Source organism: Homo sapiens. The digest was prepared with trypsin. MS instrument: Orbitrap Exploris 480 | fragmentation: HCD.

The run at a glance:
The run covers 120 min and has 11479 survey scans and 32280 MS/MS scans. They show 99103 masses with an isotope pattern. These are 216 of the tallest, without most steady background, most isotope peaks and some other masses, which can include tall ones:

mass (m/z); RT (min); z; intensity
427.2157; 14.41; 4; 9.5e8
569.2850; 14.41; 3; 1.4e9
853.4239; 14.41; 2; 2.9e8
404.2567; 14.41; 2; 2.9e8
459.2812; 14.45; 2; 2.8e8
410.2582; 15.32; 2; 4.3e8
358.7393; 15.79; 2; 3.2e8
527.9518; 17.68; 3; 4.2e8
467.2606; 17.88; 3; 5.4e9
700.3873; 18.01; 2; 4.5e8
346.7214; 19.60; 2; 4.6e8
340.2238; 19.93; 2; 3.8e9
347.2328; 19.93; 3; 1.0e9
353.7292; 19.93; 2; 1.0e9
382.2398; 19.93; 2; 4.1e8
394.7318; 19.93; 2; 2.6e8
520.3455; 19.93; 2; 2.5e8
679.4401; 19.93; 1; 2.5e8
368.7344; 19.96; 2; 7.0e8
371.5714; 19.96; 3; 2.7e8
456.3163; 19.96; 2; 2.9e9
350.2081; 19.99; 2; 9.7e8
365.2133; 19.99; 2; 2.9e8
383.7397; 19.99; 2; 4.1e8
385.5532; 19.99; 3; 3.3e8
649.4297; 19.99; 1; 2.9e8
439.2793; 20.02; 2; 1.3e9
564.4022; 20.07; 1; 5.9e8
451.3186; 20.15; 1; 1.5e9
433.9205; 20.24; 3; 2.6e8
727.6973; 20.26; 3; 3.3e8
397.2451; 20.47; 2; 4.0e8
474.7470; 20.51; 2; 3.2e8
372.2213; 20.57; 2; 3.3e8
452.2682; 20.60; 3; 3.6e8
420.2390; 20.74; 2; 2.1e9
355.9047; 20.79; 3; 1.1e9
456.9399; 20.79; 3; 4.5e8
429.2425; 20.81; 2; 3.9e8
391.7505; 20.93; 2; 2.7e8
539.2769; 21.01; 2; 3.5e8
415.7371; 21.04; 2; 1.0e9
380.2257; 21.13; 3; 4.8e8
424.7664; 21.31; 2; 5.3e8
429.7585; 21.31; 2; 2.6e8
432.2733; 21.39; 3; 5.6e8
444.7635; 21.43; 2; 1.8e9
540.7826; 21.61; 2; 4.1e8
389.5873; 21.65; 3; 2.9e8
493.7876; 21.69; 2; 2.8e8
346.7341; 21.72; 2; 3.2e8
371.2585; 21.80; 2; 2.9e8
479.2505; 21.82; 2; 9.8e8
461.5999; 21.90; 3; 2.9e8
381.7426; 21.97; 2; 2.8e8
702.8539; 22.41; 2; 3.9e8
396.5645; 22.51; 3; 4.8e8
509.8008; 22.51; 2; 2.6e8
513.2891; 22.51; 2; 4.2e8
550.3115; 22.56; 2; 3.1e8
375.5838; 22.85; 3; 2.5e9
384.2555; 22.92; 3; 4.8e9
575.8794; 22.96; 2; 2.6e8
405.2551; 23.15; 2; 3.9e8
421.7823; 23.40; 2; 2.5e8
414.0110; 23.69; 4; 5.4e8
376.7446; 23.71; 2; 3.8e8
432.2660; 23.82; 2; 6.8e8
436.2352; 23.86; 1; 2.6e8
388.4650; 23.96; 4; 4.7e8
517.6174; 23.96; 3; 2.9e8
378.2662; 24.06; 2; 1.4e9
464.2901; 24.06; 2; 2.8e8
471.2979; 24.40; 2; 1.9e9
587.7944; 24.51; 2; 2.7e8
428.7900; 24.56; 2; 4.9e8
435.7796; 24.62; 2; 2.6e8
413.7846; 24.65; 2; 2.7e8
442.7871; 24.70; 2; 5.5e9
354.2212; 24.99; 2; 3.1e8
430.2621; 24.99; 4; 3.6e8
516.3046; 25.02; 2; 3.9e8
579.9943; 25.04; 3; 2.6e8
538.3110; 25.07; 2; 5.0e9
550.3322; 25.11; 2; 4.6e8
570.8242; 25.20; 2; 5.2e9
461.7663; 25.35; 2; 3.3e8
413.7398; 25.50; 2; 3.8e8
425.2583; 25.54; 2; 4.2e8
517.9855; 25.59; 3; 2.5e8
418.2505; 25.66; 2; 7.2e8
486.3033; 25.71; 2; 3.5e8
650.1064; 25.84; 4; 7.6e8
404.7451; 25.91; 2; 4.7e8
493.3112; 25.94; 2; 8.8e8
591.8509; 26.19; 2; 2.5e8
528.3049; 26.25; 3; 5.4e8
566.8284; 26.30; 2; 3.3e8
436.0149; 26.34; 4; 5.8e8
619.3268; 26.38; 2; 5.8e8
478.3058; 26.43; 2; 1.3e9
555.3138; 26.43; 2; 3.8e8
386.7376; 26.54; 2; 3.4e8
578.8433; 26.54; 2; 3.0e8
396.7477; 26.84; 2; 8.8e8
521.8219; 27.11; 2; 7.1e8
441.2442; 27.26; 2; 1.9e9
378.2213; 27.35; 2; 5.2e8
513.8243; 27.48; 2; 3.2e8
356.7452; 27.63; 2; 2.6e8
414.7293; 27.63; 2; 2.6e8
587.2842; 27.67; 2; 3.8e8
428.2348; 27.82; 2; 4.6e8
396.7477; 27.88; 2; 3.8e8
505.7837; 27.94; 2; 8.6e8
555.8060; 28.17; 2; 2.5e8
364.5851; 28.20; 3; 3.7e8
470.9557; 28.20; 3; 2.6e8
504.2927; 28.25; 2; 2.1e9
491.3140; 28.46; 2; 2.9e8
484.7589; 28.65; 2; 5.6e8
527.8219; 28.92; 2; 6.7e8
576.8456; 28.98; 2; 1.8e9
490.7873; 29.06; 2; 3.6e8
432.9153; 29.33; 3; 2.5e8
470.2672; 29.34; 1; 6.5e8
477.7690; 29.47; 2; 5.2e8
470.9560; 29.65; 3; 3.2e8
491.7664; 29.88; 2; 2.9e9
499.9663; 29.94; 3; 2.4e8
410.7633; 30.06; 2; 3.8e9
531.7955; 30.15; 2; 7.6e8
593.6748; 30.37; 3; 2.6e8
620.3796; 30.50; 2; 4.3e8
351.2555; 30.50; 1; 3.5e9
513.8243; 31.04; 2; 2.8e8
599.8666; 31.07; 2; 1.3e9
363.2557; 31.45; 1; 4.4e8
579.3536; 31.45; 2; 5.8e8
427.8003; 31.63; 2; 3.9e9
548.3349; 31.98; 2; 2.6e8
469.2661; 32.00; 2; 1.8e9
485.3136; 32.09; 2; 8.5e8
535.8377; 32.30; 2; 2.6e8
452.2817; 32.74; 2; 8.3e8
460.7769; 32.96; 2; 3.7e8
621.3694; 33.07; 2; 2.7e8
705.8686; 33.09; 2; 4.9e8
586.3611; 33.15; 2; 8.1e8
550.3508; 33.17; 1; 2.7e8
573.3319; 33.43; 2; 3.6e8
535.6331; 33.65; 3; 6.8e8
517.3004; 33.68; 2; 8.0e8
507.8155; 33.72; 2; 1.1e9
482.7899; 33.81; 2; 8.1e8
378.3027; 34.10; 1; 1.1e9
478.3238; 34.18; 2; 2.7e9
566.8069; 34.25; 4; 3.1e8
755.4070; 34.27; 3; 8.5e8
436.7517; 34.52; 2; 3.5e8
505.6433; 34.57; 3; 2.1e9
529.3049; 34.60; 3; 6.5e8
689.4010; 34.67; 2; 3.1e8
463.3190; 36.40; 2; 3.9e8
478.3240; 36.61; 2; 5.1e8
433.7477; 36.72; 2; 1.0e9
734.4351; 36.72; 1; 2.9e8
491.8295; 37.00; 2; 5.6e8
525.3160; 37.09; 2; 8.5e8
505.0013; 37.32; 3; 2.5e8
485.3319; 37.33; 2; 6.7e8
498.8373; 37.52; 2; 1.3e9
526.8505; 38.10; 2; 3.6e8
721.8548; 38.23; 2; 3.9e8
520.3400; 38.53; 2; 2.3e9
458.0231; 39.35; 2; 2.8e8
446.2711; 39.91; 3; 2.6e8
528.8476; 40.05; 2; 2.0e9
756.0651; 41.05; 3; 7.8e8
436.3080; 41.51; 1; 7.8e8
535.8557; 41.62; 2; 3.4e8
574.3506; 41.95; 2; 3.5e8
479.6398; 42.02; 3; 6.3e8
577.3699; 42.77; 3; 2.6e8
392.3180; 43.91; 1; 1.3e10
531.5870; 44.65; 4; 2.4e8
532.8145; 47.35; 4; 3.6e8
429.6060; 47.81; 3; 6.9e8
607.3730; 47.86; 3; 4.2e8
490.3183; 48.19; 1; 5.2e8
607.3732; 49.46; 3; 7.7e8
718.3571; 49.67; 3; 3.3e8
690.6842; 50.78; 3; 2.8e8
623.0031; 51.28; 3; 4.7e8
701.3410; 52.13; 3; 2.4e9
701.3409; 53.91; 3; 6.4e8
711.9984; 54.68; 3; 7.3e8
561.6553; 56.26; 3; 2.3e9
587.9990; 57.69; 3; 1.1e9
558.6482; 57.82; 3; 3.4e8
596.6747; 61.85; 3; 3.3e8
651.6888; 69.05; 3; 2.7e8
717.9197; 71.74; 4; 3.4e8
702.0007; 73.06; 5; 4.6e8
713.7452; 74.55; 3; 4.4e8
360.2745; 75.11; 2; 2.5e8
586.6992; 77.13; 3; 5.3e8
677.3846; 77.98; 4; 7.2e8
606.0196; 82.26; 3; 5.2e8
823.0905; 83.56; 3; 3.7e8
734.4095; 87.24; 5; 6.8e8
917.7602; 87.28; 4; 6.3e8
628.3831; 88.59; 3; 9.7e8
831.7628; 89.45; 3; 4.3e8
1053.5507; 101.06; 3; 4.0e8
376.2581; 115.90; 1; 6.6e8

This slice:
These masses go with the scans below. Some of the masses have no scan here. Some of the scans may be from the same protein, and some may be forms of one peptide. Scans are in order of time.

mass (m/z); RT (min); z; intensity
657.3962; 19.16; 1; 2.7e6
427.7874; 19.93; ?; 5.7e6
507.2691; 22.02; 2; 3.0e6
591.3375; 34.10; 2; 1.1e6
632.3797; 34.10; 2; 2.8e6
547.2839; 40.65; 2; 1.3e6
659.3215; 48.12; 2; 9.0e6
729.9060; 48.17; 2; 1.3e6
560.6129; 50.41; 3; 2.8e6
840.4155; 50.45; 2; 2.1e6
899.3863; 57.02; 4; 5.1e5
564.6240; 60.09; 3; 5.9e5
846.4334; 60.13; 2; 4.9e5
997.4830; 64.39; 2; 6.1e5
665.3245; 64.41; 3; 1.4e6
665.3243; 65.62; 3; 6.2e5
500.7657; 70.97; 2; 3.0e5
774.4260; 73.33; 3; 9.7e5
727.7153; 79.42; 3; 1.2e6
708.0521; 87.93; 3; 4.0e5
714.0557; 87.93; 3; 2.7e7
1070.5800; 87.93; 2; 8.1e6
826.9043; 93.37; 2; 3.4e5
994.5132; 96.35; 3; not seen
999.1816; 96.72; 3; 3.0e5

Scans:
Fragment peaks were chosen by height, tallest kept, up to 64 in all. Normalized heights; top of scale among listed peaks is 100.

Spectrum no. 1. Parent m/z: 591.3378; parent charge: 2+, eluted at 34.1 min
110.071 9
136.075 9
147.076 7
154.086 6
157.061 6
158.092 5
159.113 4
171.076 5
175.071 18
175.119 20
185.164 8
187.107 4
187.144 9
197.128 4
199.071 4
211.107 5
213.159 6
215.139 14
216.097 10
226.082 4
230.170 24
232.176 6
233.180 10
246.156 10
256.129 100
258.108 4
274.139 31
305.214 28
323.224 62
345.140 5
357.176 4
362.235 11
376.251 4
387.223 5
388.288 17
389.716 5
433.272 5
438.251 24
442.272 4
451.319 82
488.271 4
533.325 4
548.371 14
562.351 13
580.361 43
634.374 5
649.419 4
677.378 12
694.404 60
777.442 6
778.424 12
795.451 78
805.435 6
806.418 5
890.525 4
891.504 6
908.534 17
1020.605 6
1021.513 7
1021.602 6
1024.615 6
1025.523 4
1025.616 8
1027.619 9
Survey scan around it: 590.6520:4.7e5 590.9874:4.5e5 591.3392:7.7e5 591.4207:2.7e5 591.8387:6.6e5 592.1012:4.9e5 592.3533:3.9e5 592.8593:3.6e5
Call: SSVLTNEK[+304.2071]
Conf.: almost certain, 99%
Alternatives: n/a
What each peak is: 256.129: b(3)-H2O | 451.319: y(1) | 795.451: y(4) | 694.404: y(3) | 580.361: y(2) | 274.139: b(3) | 305.214: tag ion | 175.071: b(2) | 908.534: y(5) | 215.139: int(LT) | 562.351: y(2)-H2O | 778.424: y(4)-NH3 | 677.378: y(3)-NH3 | 216.097: int(TN) | 187.144: int(LT-CO) | 185.164: int(VL-CO) | 147.076: a(2) | 777.442: y(4)-H2O | 213.159: int(VL) | 157.061: b(2)-H2O | 891.504: y(5)-NH3 | 389.716: y(4)-NH3^2+ | 345.140: int(TNE) | 387.223: b(4) | 187.107: int(SV) | 890.525: y(5)-H2O | 159.113: int(SV-CO) | 197.128: int(LT-H2O) | 488.271: b(5)

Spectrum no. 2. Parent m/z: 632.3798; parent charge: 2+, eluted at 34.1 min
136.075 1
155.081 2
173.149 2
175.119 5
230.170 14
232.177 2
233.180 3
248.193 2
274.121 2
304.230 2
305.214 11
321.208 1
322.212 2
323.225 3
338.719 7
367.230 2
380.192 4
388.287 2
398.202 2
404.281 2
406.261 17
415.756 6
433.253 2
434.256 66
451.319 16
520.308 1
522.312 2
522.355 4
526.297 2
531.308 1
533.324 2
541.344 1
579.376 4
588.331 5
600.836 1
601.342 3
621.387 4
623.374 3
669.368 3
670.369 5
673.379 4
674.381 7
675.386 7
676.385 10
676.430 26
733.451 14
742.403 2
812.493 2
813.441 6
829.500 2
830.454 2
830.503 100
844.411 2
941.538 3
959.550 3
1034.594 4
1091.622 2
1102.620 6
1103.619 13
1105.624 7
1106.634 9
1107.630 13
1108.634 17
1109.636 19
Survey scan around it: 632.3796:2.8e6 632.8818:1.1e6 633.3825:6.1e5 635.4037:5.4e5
Call: [+304.2071]-EPGPGAK[+304.2071]
Conf.: almost certain, 99%
Alternatives: n/a
What each peak is: 830.503: y(6) | 434.256: b(1) | 676.430: y(4) | 406.261: a(1) | 451.319: y(1) | 733.451: y(5) | 305.214: tag ion | 338.719: y(4)^2+ | 415.756: y(6)^2+ | 813.441: b(6) | 588.331: b(3) | 522.355: y(2) | 579.376: y(3) | 380.192: int(PGPGA) | 623.374: prec-H2O^2+ | 742.403: b(5) | 155.081: int(PG) | 367.230: y(5)^2+ | 531.308: b(2)

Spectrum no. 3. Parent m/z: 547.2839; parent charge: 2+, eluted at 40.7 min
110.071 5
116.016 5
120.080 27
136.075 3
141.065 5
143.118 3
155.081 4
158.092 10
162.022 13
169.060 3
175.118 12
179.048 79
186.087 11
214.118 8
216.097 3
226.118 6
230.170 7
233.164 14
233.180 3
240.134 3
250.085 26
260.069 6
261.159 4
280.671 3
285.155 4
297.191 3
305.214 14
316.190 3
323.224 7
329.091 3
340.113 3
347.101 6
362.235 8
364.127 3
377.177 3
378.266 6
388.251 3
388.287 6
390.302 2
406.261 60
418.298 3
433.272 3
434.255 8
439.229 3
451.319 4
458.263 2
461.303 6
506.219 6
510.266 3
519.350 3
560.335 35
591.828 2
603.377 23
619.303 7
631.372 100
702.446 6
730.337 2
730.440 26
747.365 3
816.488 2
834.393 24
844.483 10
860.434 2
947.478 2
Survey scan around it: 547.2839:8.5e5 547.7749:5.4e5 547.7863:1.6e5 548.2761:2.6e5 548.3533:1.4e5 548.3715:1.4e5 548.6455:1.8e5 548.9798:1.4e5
Call: [+304.2071]-TPGAVNAC[+57.0215]
Conf.: almost certain, 99%
Alternatives: n/a
What each peak is: 631.372: b(4) | 179.048: y(1) | 406.261: b(1) | 560.335: b(3) | 250.085: y(2) | 730.440: b(5) | 603.377: a(4) | 305.214: tag ion | 186.087: int(NA) | 844.483: b(6) | 158.092: int(NA-CO) | 214.118: int(VN) | 347.101: y(3)-NH3 | 702.446: a(5) | 226.118: int(PGA) | 378.266: a(1) | 285.155: int(AVN) | 155.081: int(PG) | 439.229: int(PGAVN) | 510.266: int(PGAVNA) | 364.127: y(3) | 816.488: a(6)

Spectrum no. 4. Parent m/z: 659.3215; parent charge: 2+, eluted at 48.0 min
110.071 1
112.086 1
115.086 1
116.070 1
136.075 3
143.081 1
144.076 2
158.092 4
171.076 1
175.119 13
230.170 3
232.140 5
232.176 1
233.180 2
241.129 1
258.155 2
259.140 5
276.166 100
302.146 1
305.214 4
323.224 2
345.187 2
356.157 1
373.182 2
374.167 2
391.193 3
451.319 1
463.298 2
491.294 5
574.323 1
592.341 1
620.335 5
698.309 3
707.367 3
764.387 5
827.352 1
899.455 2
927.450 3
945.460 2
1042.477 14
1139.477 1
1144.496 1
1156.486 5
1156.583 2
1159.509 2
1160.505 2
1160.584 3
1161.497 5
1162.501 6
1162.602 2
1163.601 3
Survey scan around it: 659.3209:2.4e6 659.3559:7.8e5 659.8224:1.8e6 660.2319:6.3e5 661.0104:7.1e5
Call: [+304.2071]-WESGYN[+0.9840]TR
Conf.: almost certain, 99%
Alternatives: n/a
What each peak is: 276.166: y(2) | 1042.477: b(6) | 175.119: y(1) | 259.140: y(2)-NH3 | 491.294: b(1) | 764.387: b(4) | 620.335: b(2) | 158.092: y(1)-NH3 | 305.214: tag ion | 391.193: y(3) | 136.075: immonium Y | 698.309: y(6) | 927.450: b(5) | 707.367: b(3) | 463.298: a(1) | 899.455: a(5) | 374.167: y(3)-NH3 | 258.155: y(2)-H2O | 373.182: y(3)-H2O | 112.086: immonium R-NH3 | 827.352: y(7) | 592.341: a(2)

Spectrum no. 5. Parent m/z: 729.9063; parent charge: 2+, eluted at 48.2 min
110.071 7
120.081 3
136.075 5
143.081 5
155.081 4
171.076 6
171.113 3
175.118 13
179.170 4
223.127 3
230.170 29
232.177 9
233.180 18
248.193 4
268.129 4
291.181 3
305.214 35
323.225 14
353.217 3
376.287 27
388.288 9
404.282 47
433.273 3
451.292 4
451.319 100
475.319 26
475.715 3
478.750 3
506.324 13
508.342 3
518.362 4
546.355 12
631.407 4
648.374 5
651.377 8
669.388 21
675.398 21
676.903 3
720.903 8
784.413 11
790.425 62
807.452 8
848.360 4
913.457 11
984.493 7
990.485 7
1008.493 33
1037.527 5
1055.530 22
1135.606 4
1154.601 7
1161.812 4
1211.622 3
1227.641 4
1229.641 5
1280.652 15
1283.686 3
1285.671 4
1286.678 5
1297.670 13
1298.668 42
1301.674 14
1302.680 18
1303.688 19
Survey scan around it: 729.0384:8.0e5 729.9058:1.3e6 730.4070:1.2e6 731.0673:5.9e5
Call: [+304.2071]-VAAEDW[+31.9898]K[+304.2071]
Conf.: highly likely, 90%
Alternatives: n/a
What each peak is: 451.319: y(1) | 790.425: b(5) | 404.282: b(1) | 305.214: tag ion | 1008.493: b(6) | 376.287: a(1) | 475.319: b(2) | 1055.530: y(6) | 669.388: y(2) | 675.398: b(4) | 546.355: b(3) | 784.413: y(3) | 913.457: y(4) | 720.903: prec-H2O^2+ | 651.377: y(2)-H2O | 990.485: b(6)-H2O | 984.493: y(5) | 1037.527: y(6)-H2O | 143.081: int(AA) | 518.362: a(3)

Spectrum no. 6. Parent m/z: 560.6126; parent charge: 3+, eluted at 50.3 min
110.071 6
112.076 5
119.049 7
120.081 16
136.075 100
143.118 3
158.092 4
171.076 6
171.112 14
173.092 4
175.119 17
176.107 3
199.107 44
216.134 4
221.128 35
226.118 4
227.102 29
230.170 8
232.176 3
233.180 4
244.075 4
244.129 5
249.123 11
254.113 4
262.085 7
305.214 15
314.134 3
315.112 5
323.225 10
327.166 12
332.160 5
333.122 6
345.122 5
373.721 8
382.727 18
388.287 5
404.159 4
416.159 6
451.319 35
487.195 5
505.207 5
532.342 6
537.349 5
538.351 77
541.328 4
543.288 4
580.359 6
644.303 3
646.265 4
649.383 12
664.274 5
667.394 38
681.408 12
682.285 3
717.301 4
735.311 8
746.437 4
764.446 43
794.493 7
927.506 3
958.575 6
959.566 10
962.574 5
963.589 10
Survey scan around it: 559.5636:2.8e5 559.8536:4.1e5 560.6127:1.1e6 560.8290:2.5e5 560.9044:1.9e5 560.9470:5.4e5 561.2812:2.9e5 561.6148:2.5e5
Call: TFTC[+57.0215]TAAYPESK[+304.2071]
Conf.: almost certain, 99%
Alternatives: n/a
What each peak is: 136.075: immonium Y | 538.351: y(2) | 199.107: int(PE-CO) | 764.446: y(4) | 667.394: y(3) | 221.128: a(2) | 451.319: y(1) | 227.102: int(PE) | 382.727: y(4)^2+ | 120.081: immonium F | 305.214: tag ion | 649.383: y(3)-H2O | 249.123: b(2) | 373.721: y(4)-H2O^2+ | 735.311: b(7)-H2O | 262.085: int(TC[+57.0215]) | 333.122: int(C[+57.0215]TA) | 244.129: int(TAA) | 664.274: b(6)-H2O | 315.112: int(C[+57.0215]TA-H2O) | 332.160: b(3)-H2O | 173.092: int(TA) | 404.159: int(C[+57.0215]TAA) | 226.118: int(TAA-H2O) | 244.075: int(TC[+57.0215]-H2O) | 746.437: y(4)-H2O | 314.134: int(PES) | 927.506: y(5) | 682.285: b(6)

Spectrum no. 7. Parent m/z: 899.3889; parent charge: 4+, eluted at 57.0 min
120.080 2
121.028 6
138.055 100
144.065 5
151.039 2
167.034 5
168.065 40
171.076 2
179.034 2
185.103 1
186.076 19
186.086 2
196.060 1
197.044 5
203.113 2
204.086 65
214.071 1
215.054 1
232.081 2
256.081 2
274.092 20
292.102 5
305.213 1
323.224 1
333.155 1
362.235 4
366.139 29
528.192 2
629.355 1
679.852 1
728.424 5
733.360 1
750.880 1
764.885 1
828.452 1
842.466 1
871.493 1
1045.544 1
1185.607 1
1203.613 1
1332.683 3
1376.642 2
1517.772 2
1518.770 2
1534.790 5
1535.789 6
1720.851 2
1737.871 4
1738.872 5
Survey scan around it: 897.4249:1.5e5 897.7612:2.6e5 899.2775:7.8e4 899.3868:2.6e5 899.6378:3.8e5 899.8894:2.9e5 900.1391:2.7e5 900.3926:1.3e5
Call: none found

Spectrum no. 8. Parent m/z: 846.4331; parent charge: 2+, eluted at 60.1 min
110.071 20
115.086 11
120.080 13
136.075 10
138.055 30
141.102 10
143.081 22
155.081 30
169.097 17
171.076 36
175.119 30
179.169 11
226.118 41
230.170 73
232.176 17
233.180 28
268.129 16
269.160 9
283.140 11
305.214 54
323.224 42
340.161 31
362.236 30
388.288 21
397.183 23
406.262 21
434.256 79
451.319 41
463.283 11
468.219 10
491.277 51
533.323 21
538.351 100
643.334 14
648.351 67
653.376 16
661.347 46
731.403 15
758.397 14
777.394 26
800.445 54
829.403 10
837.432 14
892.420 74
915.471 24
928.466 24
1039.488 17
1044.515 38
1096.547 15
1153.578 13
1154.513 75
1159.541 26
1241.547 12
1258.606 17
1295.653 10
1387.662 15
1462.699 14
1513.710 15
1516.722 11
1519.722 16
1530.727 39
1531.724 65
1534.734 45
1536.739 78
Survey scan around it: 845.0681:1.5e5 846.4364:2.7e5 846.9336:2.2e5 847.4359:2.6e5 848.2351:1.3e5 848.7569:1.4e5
Call: [+304.2071]-EVDEDFDSK[+304.2071]
Conf.: almost certain, 99%
Alternatives: n/a
What each peak is: 538.351: y(2) | 434.256: b(1) | 1154.513: b(7) | 892.420: b(5) | 648.351: b(3) | 800.445: y(4) | 305.214: tag ion | 451.319: y(1) | 1044.515: y(6) | 1159.541: y(7) | 777.394: b(4) | 915.471: y(5) | 533.323: b(2) | 406.262: a(1) | 1258.606: y(8) | 1039.488: b(6) | 653.376: y(3) | 837.432: prec-H2O^2+ | 120.080: immonium F | 1241.547: b(8)

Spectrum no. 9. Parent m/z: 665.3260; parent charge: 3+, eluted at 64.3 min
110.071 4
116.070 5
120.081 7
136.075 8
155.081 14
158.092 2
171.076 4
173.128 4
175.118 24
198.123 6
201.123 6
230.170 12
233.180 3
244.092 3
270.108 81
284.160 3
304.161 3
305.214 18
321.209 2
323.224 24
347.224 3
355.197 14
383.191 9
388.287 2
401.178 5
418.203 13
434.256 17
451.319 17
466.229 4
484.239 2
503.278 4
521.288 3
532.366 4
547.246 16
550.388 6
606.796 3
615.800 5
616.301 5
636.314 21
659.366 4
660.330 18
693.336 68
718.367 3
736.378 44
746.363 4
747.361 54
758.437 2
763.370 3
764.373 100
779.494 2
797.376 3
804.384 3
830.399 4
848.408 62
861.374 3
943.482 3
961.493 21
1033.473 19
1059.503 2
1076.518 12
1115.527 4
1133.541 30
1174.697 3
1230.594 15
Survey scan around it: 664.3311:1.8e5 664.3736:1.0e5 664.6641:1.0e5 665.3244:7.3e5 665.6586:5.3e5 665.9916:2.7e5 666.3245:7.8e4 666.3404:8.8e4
Call: [+304.2071]-ESDGAPGDLTSLENER
Conf.: almost certain, 99%
Alternatives: n/a
What each peak is: 764.373: b(5) | 270.108: int(PGD) | 693.336: b(4) | 848.408: y(7) | 747.361: y(6) | 736.378: a(5) | 1133.541: y(10) | 175.118: y(1) | 961.493: y(8) | 636.314: b(3) | 1033.473: b(8) | 660.330: y(5) | 305.214: tag ion | 434.256: b(1) | 547.246: y(4) | 1230.594: y(11) | 155.081: int(PG) | 418.203: y(3) | 1076.518: y(9) | 383.191: int(PGDL) | 201.123: int(SL) | 616.301: y(11)^2+ 13C | 615.800: y(11)^2+ | 401.178: y(3)-NH3 | 746.363: b(5)-H2O | 503.278: b(2)-H2O | 1115.527: y(10)-H2O | 830.399: y(7)-H2O | 173.128: int(SL-CO) | 304.161: y(2) | 943.482: y(8)-H2O | 244.092: int(EN) | 521.288: b(2) | 606.796: y(11)-H2O^2+ | 158.092: y(1)-NH3 | 484.239: int(PGDLT)

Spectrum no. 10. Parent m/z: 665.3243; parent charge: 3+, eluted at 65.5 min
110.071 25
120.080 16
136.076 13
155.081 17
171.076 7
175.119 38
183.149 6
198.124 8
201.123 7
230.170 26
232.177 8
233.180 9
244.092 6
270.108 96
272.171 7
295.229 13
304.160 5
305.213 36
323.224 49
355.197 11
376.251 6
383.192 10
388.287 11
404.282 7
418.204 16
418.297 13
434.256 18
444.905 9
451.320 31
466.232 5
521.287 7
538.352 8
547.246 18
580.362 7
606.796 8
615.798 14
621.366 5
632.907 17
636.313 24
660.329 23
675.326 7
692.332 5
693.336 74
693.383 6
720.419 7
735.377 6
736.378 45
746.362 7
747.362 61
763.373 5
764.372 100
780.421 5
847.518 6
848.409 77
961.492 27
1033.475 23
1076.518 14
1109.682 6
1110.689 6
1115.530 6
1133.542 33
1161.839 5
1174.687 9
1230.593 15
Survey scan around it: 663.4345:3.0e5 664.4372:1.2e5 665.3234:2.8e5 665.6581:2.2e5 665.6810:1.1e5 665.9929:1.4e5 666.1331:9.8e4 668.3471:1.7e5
Same precursor as scan 9. The peaks in common include scan 9's y(5), y(6), y(7), y(8), y(9), y(10), y(11) and y(11)^2+.
Call: [+304.2071]-ESDGAPGDLTSLENER
Conf.: almost certain, 99%
Alternatives: n/a
What each peak is: 764.372: b(5) | 270.108: int(PGD) | 848.409: y(7) | 693.336: b(4) | 747.362: y(6) | 736.378: a(5) | 175.119: y(1) | 305.213: tag ion | 1133.542: y(10) | 961.492: y(8) | 636.313: b(3) | 660.329: y(5) | 1033.475: b(8) | 434.256: b(1) | 547.246: y(4) | 155.081: int(PG) | 418.204: y(3) | 1230.593: y(11) | 615.798: y(11)^2+ | 1076.518: y(9) | 383.192: int(PGDL) | 606.796: y(11)-H2O^2+ | 201.123: int(SL) | 521.287: b(2) | 746.362: b(5)-H2O | 675.326: b(4)-H2O | 1115.530: y(10)-H2O | 244.092: int(EN) | 304.160: y(2)

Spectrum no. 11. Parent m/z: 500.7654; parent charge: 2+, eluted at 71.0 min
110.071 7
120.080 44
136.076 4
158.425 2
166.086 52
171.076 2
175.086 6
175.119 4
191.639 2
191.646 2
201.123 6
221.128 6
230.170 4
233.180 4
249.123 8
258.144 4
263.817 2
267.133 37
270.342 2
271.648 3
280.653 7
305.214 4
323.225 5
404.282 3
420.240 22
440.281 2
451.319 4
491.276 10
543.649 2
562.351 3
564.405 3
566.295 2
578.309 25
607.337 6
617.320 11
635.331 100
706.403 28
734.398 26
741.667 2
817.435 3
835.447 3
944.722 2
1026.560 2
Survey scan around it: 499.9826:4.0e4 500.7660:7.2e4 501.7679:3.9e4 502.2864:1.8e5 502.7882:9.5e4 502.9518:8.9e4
Call: [+304.2071]-DASGVTF
Conf.: almost certain, 99%
Alternatives: n/a
What each peak is: 635.331: b(4) | 166.086: y(1) | 120.080: immonium F | 267.133: y(2) | 706.403: a(5) | 734.398: b(5) | 578.309: b(3) | 420.240: b(1) | 617.320: b(4)-H2O | 491.276: b(2) | 249.123: y(2)-H2O | 201.123: int(VT) | 607.337: a(4) | 258.144: int(GVT) | 305.214: tag ion | 835.447: b(6) | 817.435: b(6)-H2O

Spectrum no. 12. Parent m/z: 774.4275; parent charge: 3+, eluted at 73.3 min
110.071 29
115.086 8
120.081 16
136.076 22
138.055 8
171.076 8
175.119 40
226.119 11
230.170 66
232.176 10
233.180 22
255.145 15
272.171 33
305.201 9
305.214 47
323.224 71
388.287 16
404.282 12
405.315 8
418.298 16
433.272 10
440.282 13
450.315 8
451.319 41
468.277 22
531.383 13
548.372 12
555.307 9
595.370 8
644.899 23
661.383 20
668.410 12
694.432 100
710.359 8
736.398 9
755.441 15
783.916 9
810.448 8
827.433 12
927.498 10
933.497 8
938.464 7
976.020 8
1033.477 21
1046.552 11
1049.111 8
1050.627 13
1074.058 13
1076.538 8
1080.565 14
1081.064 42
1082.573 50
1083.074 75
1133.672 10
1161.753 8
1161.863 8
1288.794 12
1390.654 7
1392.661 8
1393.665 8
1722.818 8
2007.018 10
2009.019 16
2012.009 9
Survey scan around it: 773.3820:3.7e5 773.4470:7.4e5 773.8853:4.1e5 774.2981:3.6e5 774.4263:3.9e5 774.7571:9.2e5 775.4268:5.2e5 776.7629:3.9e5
Call: [+304.2071]-YSFSEDTK[+304.2071]SPLSVPR
Conf.: almost certain, 99%
Alternatives: n/a
What each peak is: 305.214: tag ion | 175.119: y(1) | 272.171: y(2) | 644.899: y(9)^2+ | 136.076: immonium Y | 468.277: b(1) | 1033.477: b(6) | 120.081: immonium F | 755.441: y(7) | 255.145: y(2)-NH3 | 440.282: a(1) | 1288.794: y(9) | 668.410: y(6) | 827.433: b(9)^2+ | 927.498: y(14)^2+ | 783.916: b(8)^2+ | 555.307: b(2) | 810.448: y(12)^2+ | 976.020: b(12)^2+

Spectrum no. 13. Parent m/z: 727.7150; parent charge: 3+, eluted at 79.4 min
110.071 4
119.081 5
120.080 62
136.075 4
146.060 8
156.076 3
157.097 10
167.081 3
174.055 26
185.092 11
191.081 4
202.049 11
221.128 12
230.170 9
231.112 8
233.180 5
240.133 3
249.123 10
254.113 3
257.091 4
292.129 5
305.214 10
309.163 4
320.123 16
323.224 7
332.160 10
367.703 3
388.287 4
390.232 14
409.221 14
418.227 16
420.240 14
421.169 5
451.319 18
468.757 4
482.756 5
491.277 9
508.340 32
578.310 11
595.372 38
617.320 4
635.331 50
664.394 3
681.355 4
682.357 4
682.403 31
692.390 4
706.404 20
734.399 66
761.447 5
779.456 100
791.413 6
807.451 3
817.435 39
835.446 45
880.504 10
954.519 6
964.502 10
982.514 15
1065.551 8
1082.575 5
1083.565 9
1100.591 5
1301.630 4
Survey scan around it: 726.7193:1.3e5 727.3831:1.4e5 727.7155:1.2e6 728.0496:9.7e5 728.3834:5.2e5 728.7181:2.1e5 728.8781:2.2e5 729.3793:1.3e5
Relative to scan 11, this peptide measures about 1180.61 Da heavier. Shared peaks include scan 11's b(1), b(2), b(3), b(4), b(5) and b(6).
Call: [+304.2071]-DASGVTFTW[+31.9898]TPSSGK[+304.2071]
Conf.: highly likely, 90%
Alternatives: n/a
What each peak is: 779.456: y(5) | 734.399: b(5) | 120.080: immonium F | 635.331: b(4) | 835.446: b(6) | 817.435: b(6)-H2O | 595.372: y(3) | 508.340: y(2) | 682.403: y(4) | 706.404: a(5) | 451.319: y(1) | 320.123: int(TW[+31.9898]) | 982.514: b(7) | 390.232: y(5)^2+ | 420.240: b(1) | 221.128: int(TF-CO) | 578.310: b(3) | 185.092: int(PS) | 249.123: int(TF) | 880.504: y(6) | 157.097: int(GV) | 305.214: tag ion | 964.502: b(7)-H2O | 491.277: b(2) | 1083.565: b(8) | 231.112: int(TF-H2O) | 1065.551: b(8)-H2O | 954.519: a(7) | 761.447: y(5)-H2O | 292.129: int(TW[+31.9898]-CO) | 421.169: int(TW[+31.9898]T) | 617.320: b(4)-H2O | 1301.630: b(9) | 167.081: int(PS-H2O) | 664.394: y(4)-H2O | 807.451: a(6)

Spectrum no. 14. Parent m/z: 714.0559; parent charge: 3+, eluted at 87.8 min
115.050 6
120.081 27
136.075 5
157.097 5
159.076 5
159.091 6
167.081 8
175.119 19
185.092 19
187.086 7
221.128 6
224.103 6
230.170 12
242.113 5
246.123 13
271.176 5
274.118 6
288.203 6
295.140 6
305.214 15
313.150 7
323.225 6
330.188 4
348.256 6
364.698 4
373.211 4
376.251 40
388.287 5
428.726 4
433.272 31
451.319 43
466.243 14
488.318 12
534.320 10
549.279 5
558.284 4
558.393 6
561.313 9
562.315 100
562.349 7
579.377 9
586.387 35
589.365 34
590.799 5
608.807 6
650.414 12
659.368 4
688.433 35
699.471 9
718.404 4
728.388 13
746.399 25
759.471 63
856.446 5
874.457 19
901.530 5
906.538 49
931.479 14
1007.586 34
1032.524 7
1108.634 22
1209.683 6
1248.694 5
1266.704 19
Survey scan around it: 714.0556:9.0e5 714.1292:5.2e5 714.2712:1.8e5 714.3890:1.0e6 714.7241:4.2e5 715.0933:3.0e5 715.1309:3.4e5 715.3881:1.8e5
Call: [+304.2071]-QEPSQGTTTFAVTSILR
Conf.: almost certain, 99%
Alternatives: n/a
What each peak is: 562.315: b(2) | 759.471: y(7) | 906.538: y(8) | 688.433: y(6) | 1007.586: y(9) | 589.365: y(5) | 433.272: b(1) | 120.081: immonium F | 746.399: b(4) | 1108.634: y(10) | 175.119: y(1) | 185.092: int(PS) | 874.457: b(5) | 1266.704: y(12) | 305.214: tag ion | 931.479: b(6) | 728.388: b(4)-H2O | 488.318: y(4) | 534.320: a(2) | 167.081: int(PS-H2O) | 313.150: int(PSQ) | 1032.524: b(7) | 295.140: int(PSQ-H2O) | 288.203: y(2) | 1209.683: y(11) | 271.176: y(2)-NH3 | 856.446: b(5)-H2O | 1248.694: y(12)-H2O | 159.076: int(GT) | 157.097: int(PS-CO) | 718.404: a(4) | 659.368: b(3)

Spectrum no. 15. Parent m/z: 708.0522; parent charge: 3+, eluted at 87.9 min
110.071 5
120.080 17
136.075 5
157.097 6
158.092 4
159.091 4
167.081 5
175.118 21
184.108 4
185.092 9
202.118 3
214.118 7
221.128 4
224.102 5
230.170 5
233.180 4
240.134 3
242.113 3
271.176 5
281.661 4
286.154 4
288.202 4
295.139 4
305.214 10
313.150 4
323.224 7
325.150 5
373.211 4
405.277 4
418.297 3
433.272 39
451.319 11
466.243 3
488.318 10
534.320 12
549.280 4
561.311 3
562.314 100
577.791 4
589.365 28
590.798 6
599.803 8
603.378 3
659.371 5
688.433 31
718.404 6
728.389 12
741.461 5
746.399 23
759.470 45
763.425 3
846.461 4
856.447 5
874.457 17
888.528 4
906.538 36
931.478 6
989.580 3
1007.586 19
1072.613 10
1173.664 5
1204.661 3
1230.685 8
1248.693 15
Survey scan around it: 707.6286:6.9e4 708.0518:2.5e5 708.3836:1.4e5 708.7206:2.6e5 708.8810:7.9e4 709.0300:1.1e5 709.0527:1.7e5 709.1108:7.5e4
Relative to scan 14, the neutral mass is about 18.01 Da lighter. Recurring here: scan 14's y(1), y(2), y(4), y(5), y(6), y(7), y(8) and y(9). Shifted by that mass: scan 14's y(12) to 1248.693.
Call: [+304.2071]-QEPSQGTT[-18.0106]TFAVTSILR
Conf.: more likely than not, 65%
Alternatives: [+304.2071]-QEPSQGT[-18.0106]TTFAVTSILR - less likely, 20%
What each peak is (top candidate): 562.314: b(2) | 759.470: y(7) | 433.272: b(1) | 906.538: y(8) | 688.433: y(6) | 589.365: y(5) | 746.399: b(4) | 175.118: y(1) | 1007.586: y(9) | 120.080: immonium F | 874.457: b(5) | 1248.693: y(12) | 534.320: a(2) | 728.389: b(4)-H2O | 305.214: tag ion | 488.318: y(4) | 1072.613: y(10)-H2O | 185.092: int(PS) | 1230.685: y(12)-H2O | 931.478: b(6) | 157.097: int(PS-CO) | 718.404: a(4) | 659.371: b(3) | 1173.664: y(11)-H2O | 167.081: int(PS-H2O) | 224.102: int(GTT[-18.0106]-H2O) | 271.176: y(2)-NH3 | 856.447: b(5)-H2O | 741.461: y(7)-H2O | 295.139: int(PSQ-H2O) | 313.150: int(PSQ) | 888.528: y(8)-H2O | 846.461: a(5) | 158.092: y(1)-NH3 | 405.277: a(1) | 288.202: y(2) | 242.113: int(GTT[-18.0106]) | 989.580: y(9)-H2O

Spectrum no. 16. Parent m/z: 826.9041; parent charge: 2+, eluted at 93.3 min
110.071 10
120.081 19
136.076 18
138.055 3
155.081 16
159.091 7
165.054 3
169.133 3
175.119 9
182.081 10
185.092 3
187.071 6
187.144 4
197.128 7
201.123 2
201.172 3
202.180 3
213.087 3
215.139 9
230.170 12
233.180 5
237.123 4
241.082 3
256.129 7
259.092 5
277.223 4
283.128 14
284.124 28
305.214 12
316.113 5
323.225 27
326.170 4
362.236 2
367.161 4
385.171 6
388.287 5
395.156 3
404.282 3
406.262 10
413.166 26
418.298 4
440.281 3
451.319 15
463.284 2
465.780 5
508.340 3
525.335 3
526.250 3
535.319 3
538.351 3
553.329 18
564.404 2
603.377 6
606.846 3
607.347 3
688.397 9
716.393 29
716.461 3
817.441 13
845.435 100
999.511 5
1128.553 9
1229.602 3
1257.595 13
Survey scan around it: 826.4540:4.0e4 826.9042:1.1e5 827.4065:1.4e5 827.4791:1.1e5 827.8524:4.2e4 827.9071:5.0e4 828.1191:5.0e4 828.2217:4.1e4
Call: [+304.2071]-TFYEPGEEITY
Conf.: almost certain, 99%
Alternatives: n/a
What each peak is: 845.435: b(4) | 716.393: b(3) | 284.124: int(EPG) | 413.166: int(EPGE) | 120.081: immonium F | 553.329: b(2) | 136.076: immonium Y | 155.081: int(PG) | 283.128: y(2) | 1257.595: b(8) | 817.441: a(4) | 305.214: tag ion | 182.081: y(1) | 406.262: b(1) | 1128.553: b(7) | 688.397: a(3) | 215.139: int(IT) | 197.128: int(IT-H2O) | 187.071: int(GE) | 316.113: int(GEE) | 999.511: b(6) | 259.092: int(EE) | 187.144: int(IT-CO) | 526.250: int(PGEEI) | 1229.602: a(8) | 525.335: a(2) | 241.082: int(EE-H2O) | 535.319: b(2)-H2O

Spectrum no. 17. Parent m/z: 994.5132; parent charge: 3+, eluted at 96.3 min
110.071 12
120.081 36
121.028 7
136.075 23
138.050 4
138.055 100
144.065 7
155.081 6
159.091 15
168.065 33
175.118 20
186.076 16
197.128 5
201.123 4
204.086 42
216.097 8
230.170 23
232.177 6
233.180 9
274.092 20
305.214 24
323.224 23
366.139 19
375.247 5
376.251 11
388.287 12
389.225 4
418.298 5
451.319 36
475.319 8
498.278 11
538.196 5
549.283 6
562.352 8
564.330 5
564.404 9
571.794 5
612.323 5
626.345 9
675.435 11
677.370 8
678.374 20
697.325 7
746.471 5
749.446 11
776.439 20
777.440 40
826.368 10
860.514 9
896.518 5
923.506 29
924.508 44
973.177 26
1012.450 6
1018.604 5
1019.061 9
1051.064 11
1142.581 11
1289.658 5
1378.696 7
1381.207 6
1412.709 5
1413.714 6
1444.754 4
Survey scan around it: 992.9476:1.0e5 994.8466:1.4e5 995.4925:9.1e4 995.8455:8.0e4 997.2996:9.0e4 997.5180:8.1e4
Call: [+304.2071]-GISLANWM[+15.9949]C[+57.0215]LAK[+304.2071]WESGYNTR
Conf.: highly likely, 90%
Alternatives: n/a
What each peak is: 973.177: prec-CH4SO^3+ | 305.214: tag ion | 136.075: immonium Y | 175.118: y(1) | 159.091: immonium W | 675.435: b(4) | 826.368: y(7) | 860.514: b(6) | 475.319: b(2) | 562.352: b(3) | 697.325: y(6) | 1012.450: y(8) | 746.471: b(5) | 1289.658: b(9)-CH4SO | 1444.754: y(9)

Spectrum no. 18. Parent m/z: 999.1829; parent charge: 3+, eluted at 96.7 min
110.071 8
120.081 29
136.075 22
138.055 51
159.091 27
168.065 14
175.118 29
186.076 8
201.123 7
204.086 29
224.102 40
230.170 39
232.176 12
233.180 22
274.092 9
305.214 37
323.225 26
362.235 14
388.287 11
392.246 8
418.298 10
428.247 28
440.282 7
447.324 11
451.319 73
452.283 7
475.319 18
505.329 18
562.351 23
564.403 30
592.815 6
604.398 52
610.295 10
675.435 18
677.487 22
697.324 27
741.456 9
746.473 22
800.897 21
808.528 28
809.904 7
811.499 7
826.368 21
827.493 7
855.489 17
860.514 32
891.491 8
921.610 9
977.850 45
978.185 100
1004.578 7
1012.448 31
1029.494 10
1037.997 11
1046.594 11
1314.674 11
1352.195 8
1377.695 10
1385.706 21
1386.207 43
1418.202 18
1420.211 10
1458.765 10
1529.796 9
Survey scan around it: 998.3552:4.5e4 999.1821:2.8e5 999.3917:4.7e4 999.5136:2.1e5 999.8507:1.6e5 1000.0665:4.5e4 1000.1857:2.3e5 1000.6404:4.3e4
Call: [+304.2071]-GISLANWM[+15.9949]C[+57.0215]LAK[+304.2071]WE[+14.0157]SGYNTR
Conf.: less likely, 25%
Alternatives: n/a
What each peak is: 978.185: prec-CH4SO^3+ 13C | 977.850: prec-CH4SO^3+ | 305.214: tag ion | 860.514: b(6) | 175.118: y(1) | 697.324: y(6) | 159.091: immonium W | 562.351: b(3) | 136.075: immonium Y | 746.473: b(5) | 475.319: b(2) | 675.435: b(4) | 362.235: b(1) | 447.324: a(2) | 1046.594: b(7) | 610.295: y(5) | 1458.765: y(9) | 1529.796: y(10)

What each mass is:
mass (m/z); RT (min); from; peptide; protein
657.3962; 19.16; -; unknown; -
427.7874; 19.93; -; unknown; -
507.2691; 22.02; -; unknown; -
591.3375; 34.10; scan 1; SSVLTNEK[+304.2071]; SORBS1
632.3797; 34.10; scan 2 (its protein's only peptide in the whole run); [+304.2071]-EPGPGAK[+304.2071]; TRIP6 (rests on one peptide)
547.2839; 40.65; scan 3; [+304.2071]-TPGAVNAC[+57.0215]; LYZ
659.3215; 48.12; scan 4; [+304.2071]-WESGYN[+0.9840]TR; LYZ
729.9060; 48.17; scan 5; [+304.2071]-VAAEDW[+31.9898]K[+304.2071]; IGHA1 (or a close relative)
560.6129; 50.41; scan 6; TFTC[+57.0215]TAAYPESK[+304.2071]; IGHA1
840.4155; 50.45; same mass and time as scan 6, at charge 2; TFTC[+57.0215]TAAYPESK[+304.2071]; IGHA1
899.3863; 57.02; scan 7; unknown; -
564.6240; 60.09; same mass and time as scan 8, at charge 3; [+304.2071]-EVDEDFDSK[+304.2071]; EFHD2
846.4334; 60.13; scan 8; [+304.2071]-EVDEDFDSK[+304.2071]; EFHD2
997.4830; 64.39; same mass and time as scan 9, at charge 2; [+304.2071]-ESDGAPGDLTSLENER; SORBS1
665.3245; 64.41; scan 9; [+304.2071]-ESDGAPGDLTSLENER; SORBS1
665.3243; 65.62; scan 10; [+304.2071]-ESDGAPGDLTSLENER; SORBS1
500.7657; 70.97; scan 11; [+304.2071]-DASGVTF; IGHA1
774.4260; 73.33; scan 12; [+304.2071]-YSFSEDTK[+304.2071]SPLSVPR; SORBS1
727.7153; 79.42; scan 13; [+304.2071]-DASGVTFTW[+31.9898]TPSSGK[+304.2071]; IGHA1
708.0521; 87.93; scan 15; [+304.2071]-QEPSQGTT[-18.0106]TFAVTSILR (site uncertain); IGHA1
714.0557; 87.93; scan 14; [+304.2071]-QEPSQGTTTFAVTSILR; IGHA1
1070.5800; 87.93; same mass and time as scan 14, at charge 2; [+304.2071]-QEPSQGTTTFAVTSILR; IGHA1
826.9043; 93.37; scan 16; [+304.2071]-TFYEPGEEITY; APOH
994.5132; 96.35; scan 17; [+304.2071]-GISLANWM[+15.9949]C[+57.0215]LAK[+304.2071]WESGYNTR; LYZ
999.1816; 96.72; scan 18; [+304.2071]-GISLANWM[+15.9949]C[+57.0215]LAK[+304.2071]WE[+14.0157]SGYNTR (only a guess); LYZ, if the peptide is right

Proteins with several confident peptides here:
- Scans 1, 9, 10 and 12: 3 peptides of Sorbin and SH3 domain-containing protein 1 (SORBS1, Q9BX66). These scans cover residues 464-478, 543-550 and 664-679 of its 1292 residues.
- Scans 3, 4 and 17: 3 peptides of Lysozyme C (LYZ, P61626). These scans cover residues 40-59 and 88-95 of its 148 residues. Scan 18 may belong here too.
- Scans 5, 6, 11, 13, 14 and 15: 5 peptides of Immunoglobulin heavy constant alpha 1 (IGHA1, P01876). These scans cover residues 154-168, 201-212 and 283-306 of its 398 residues. 1 of the peptides could also come from a close relative.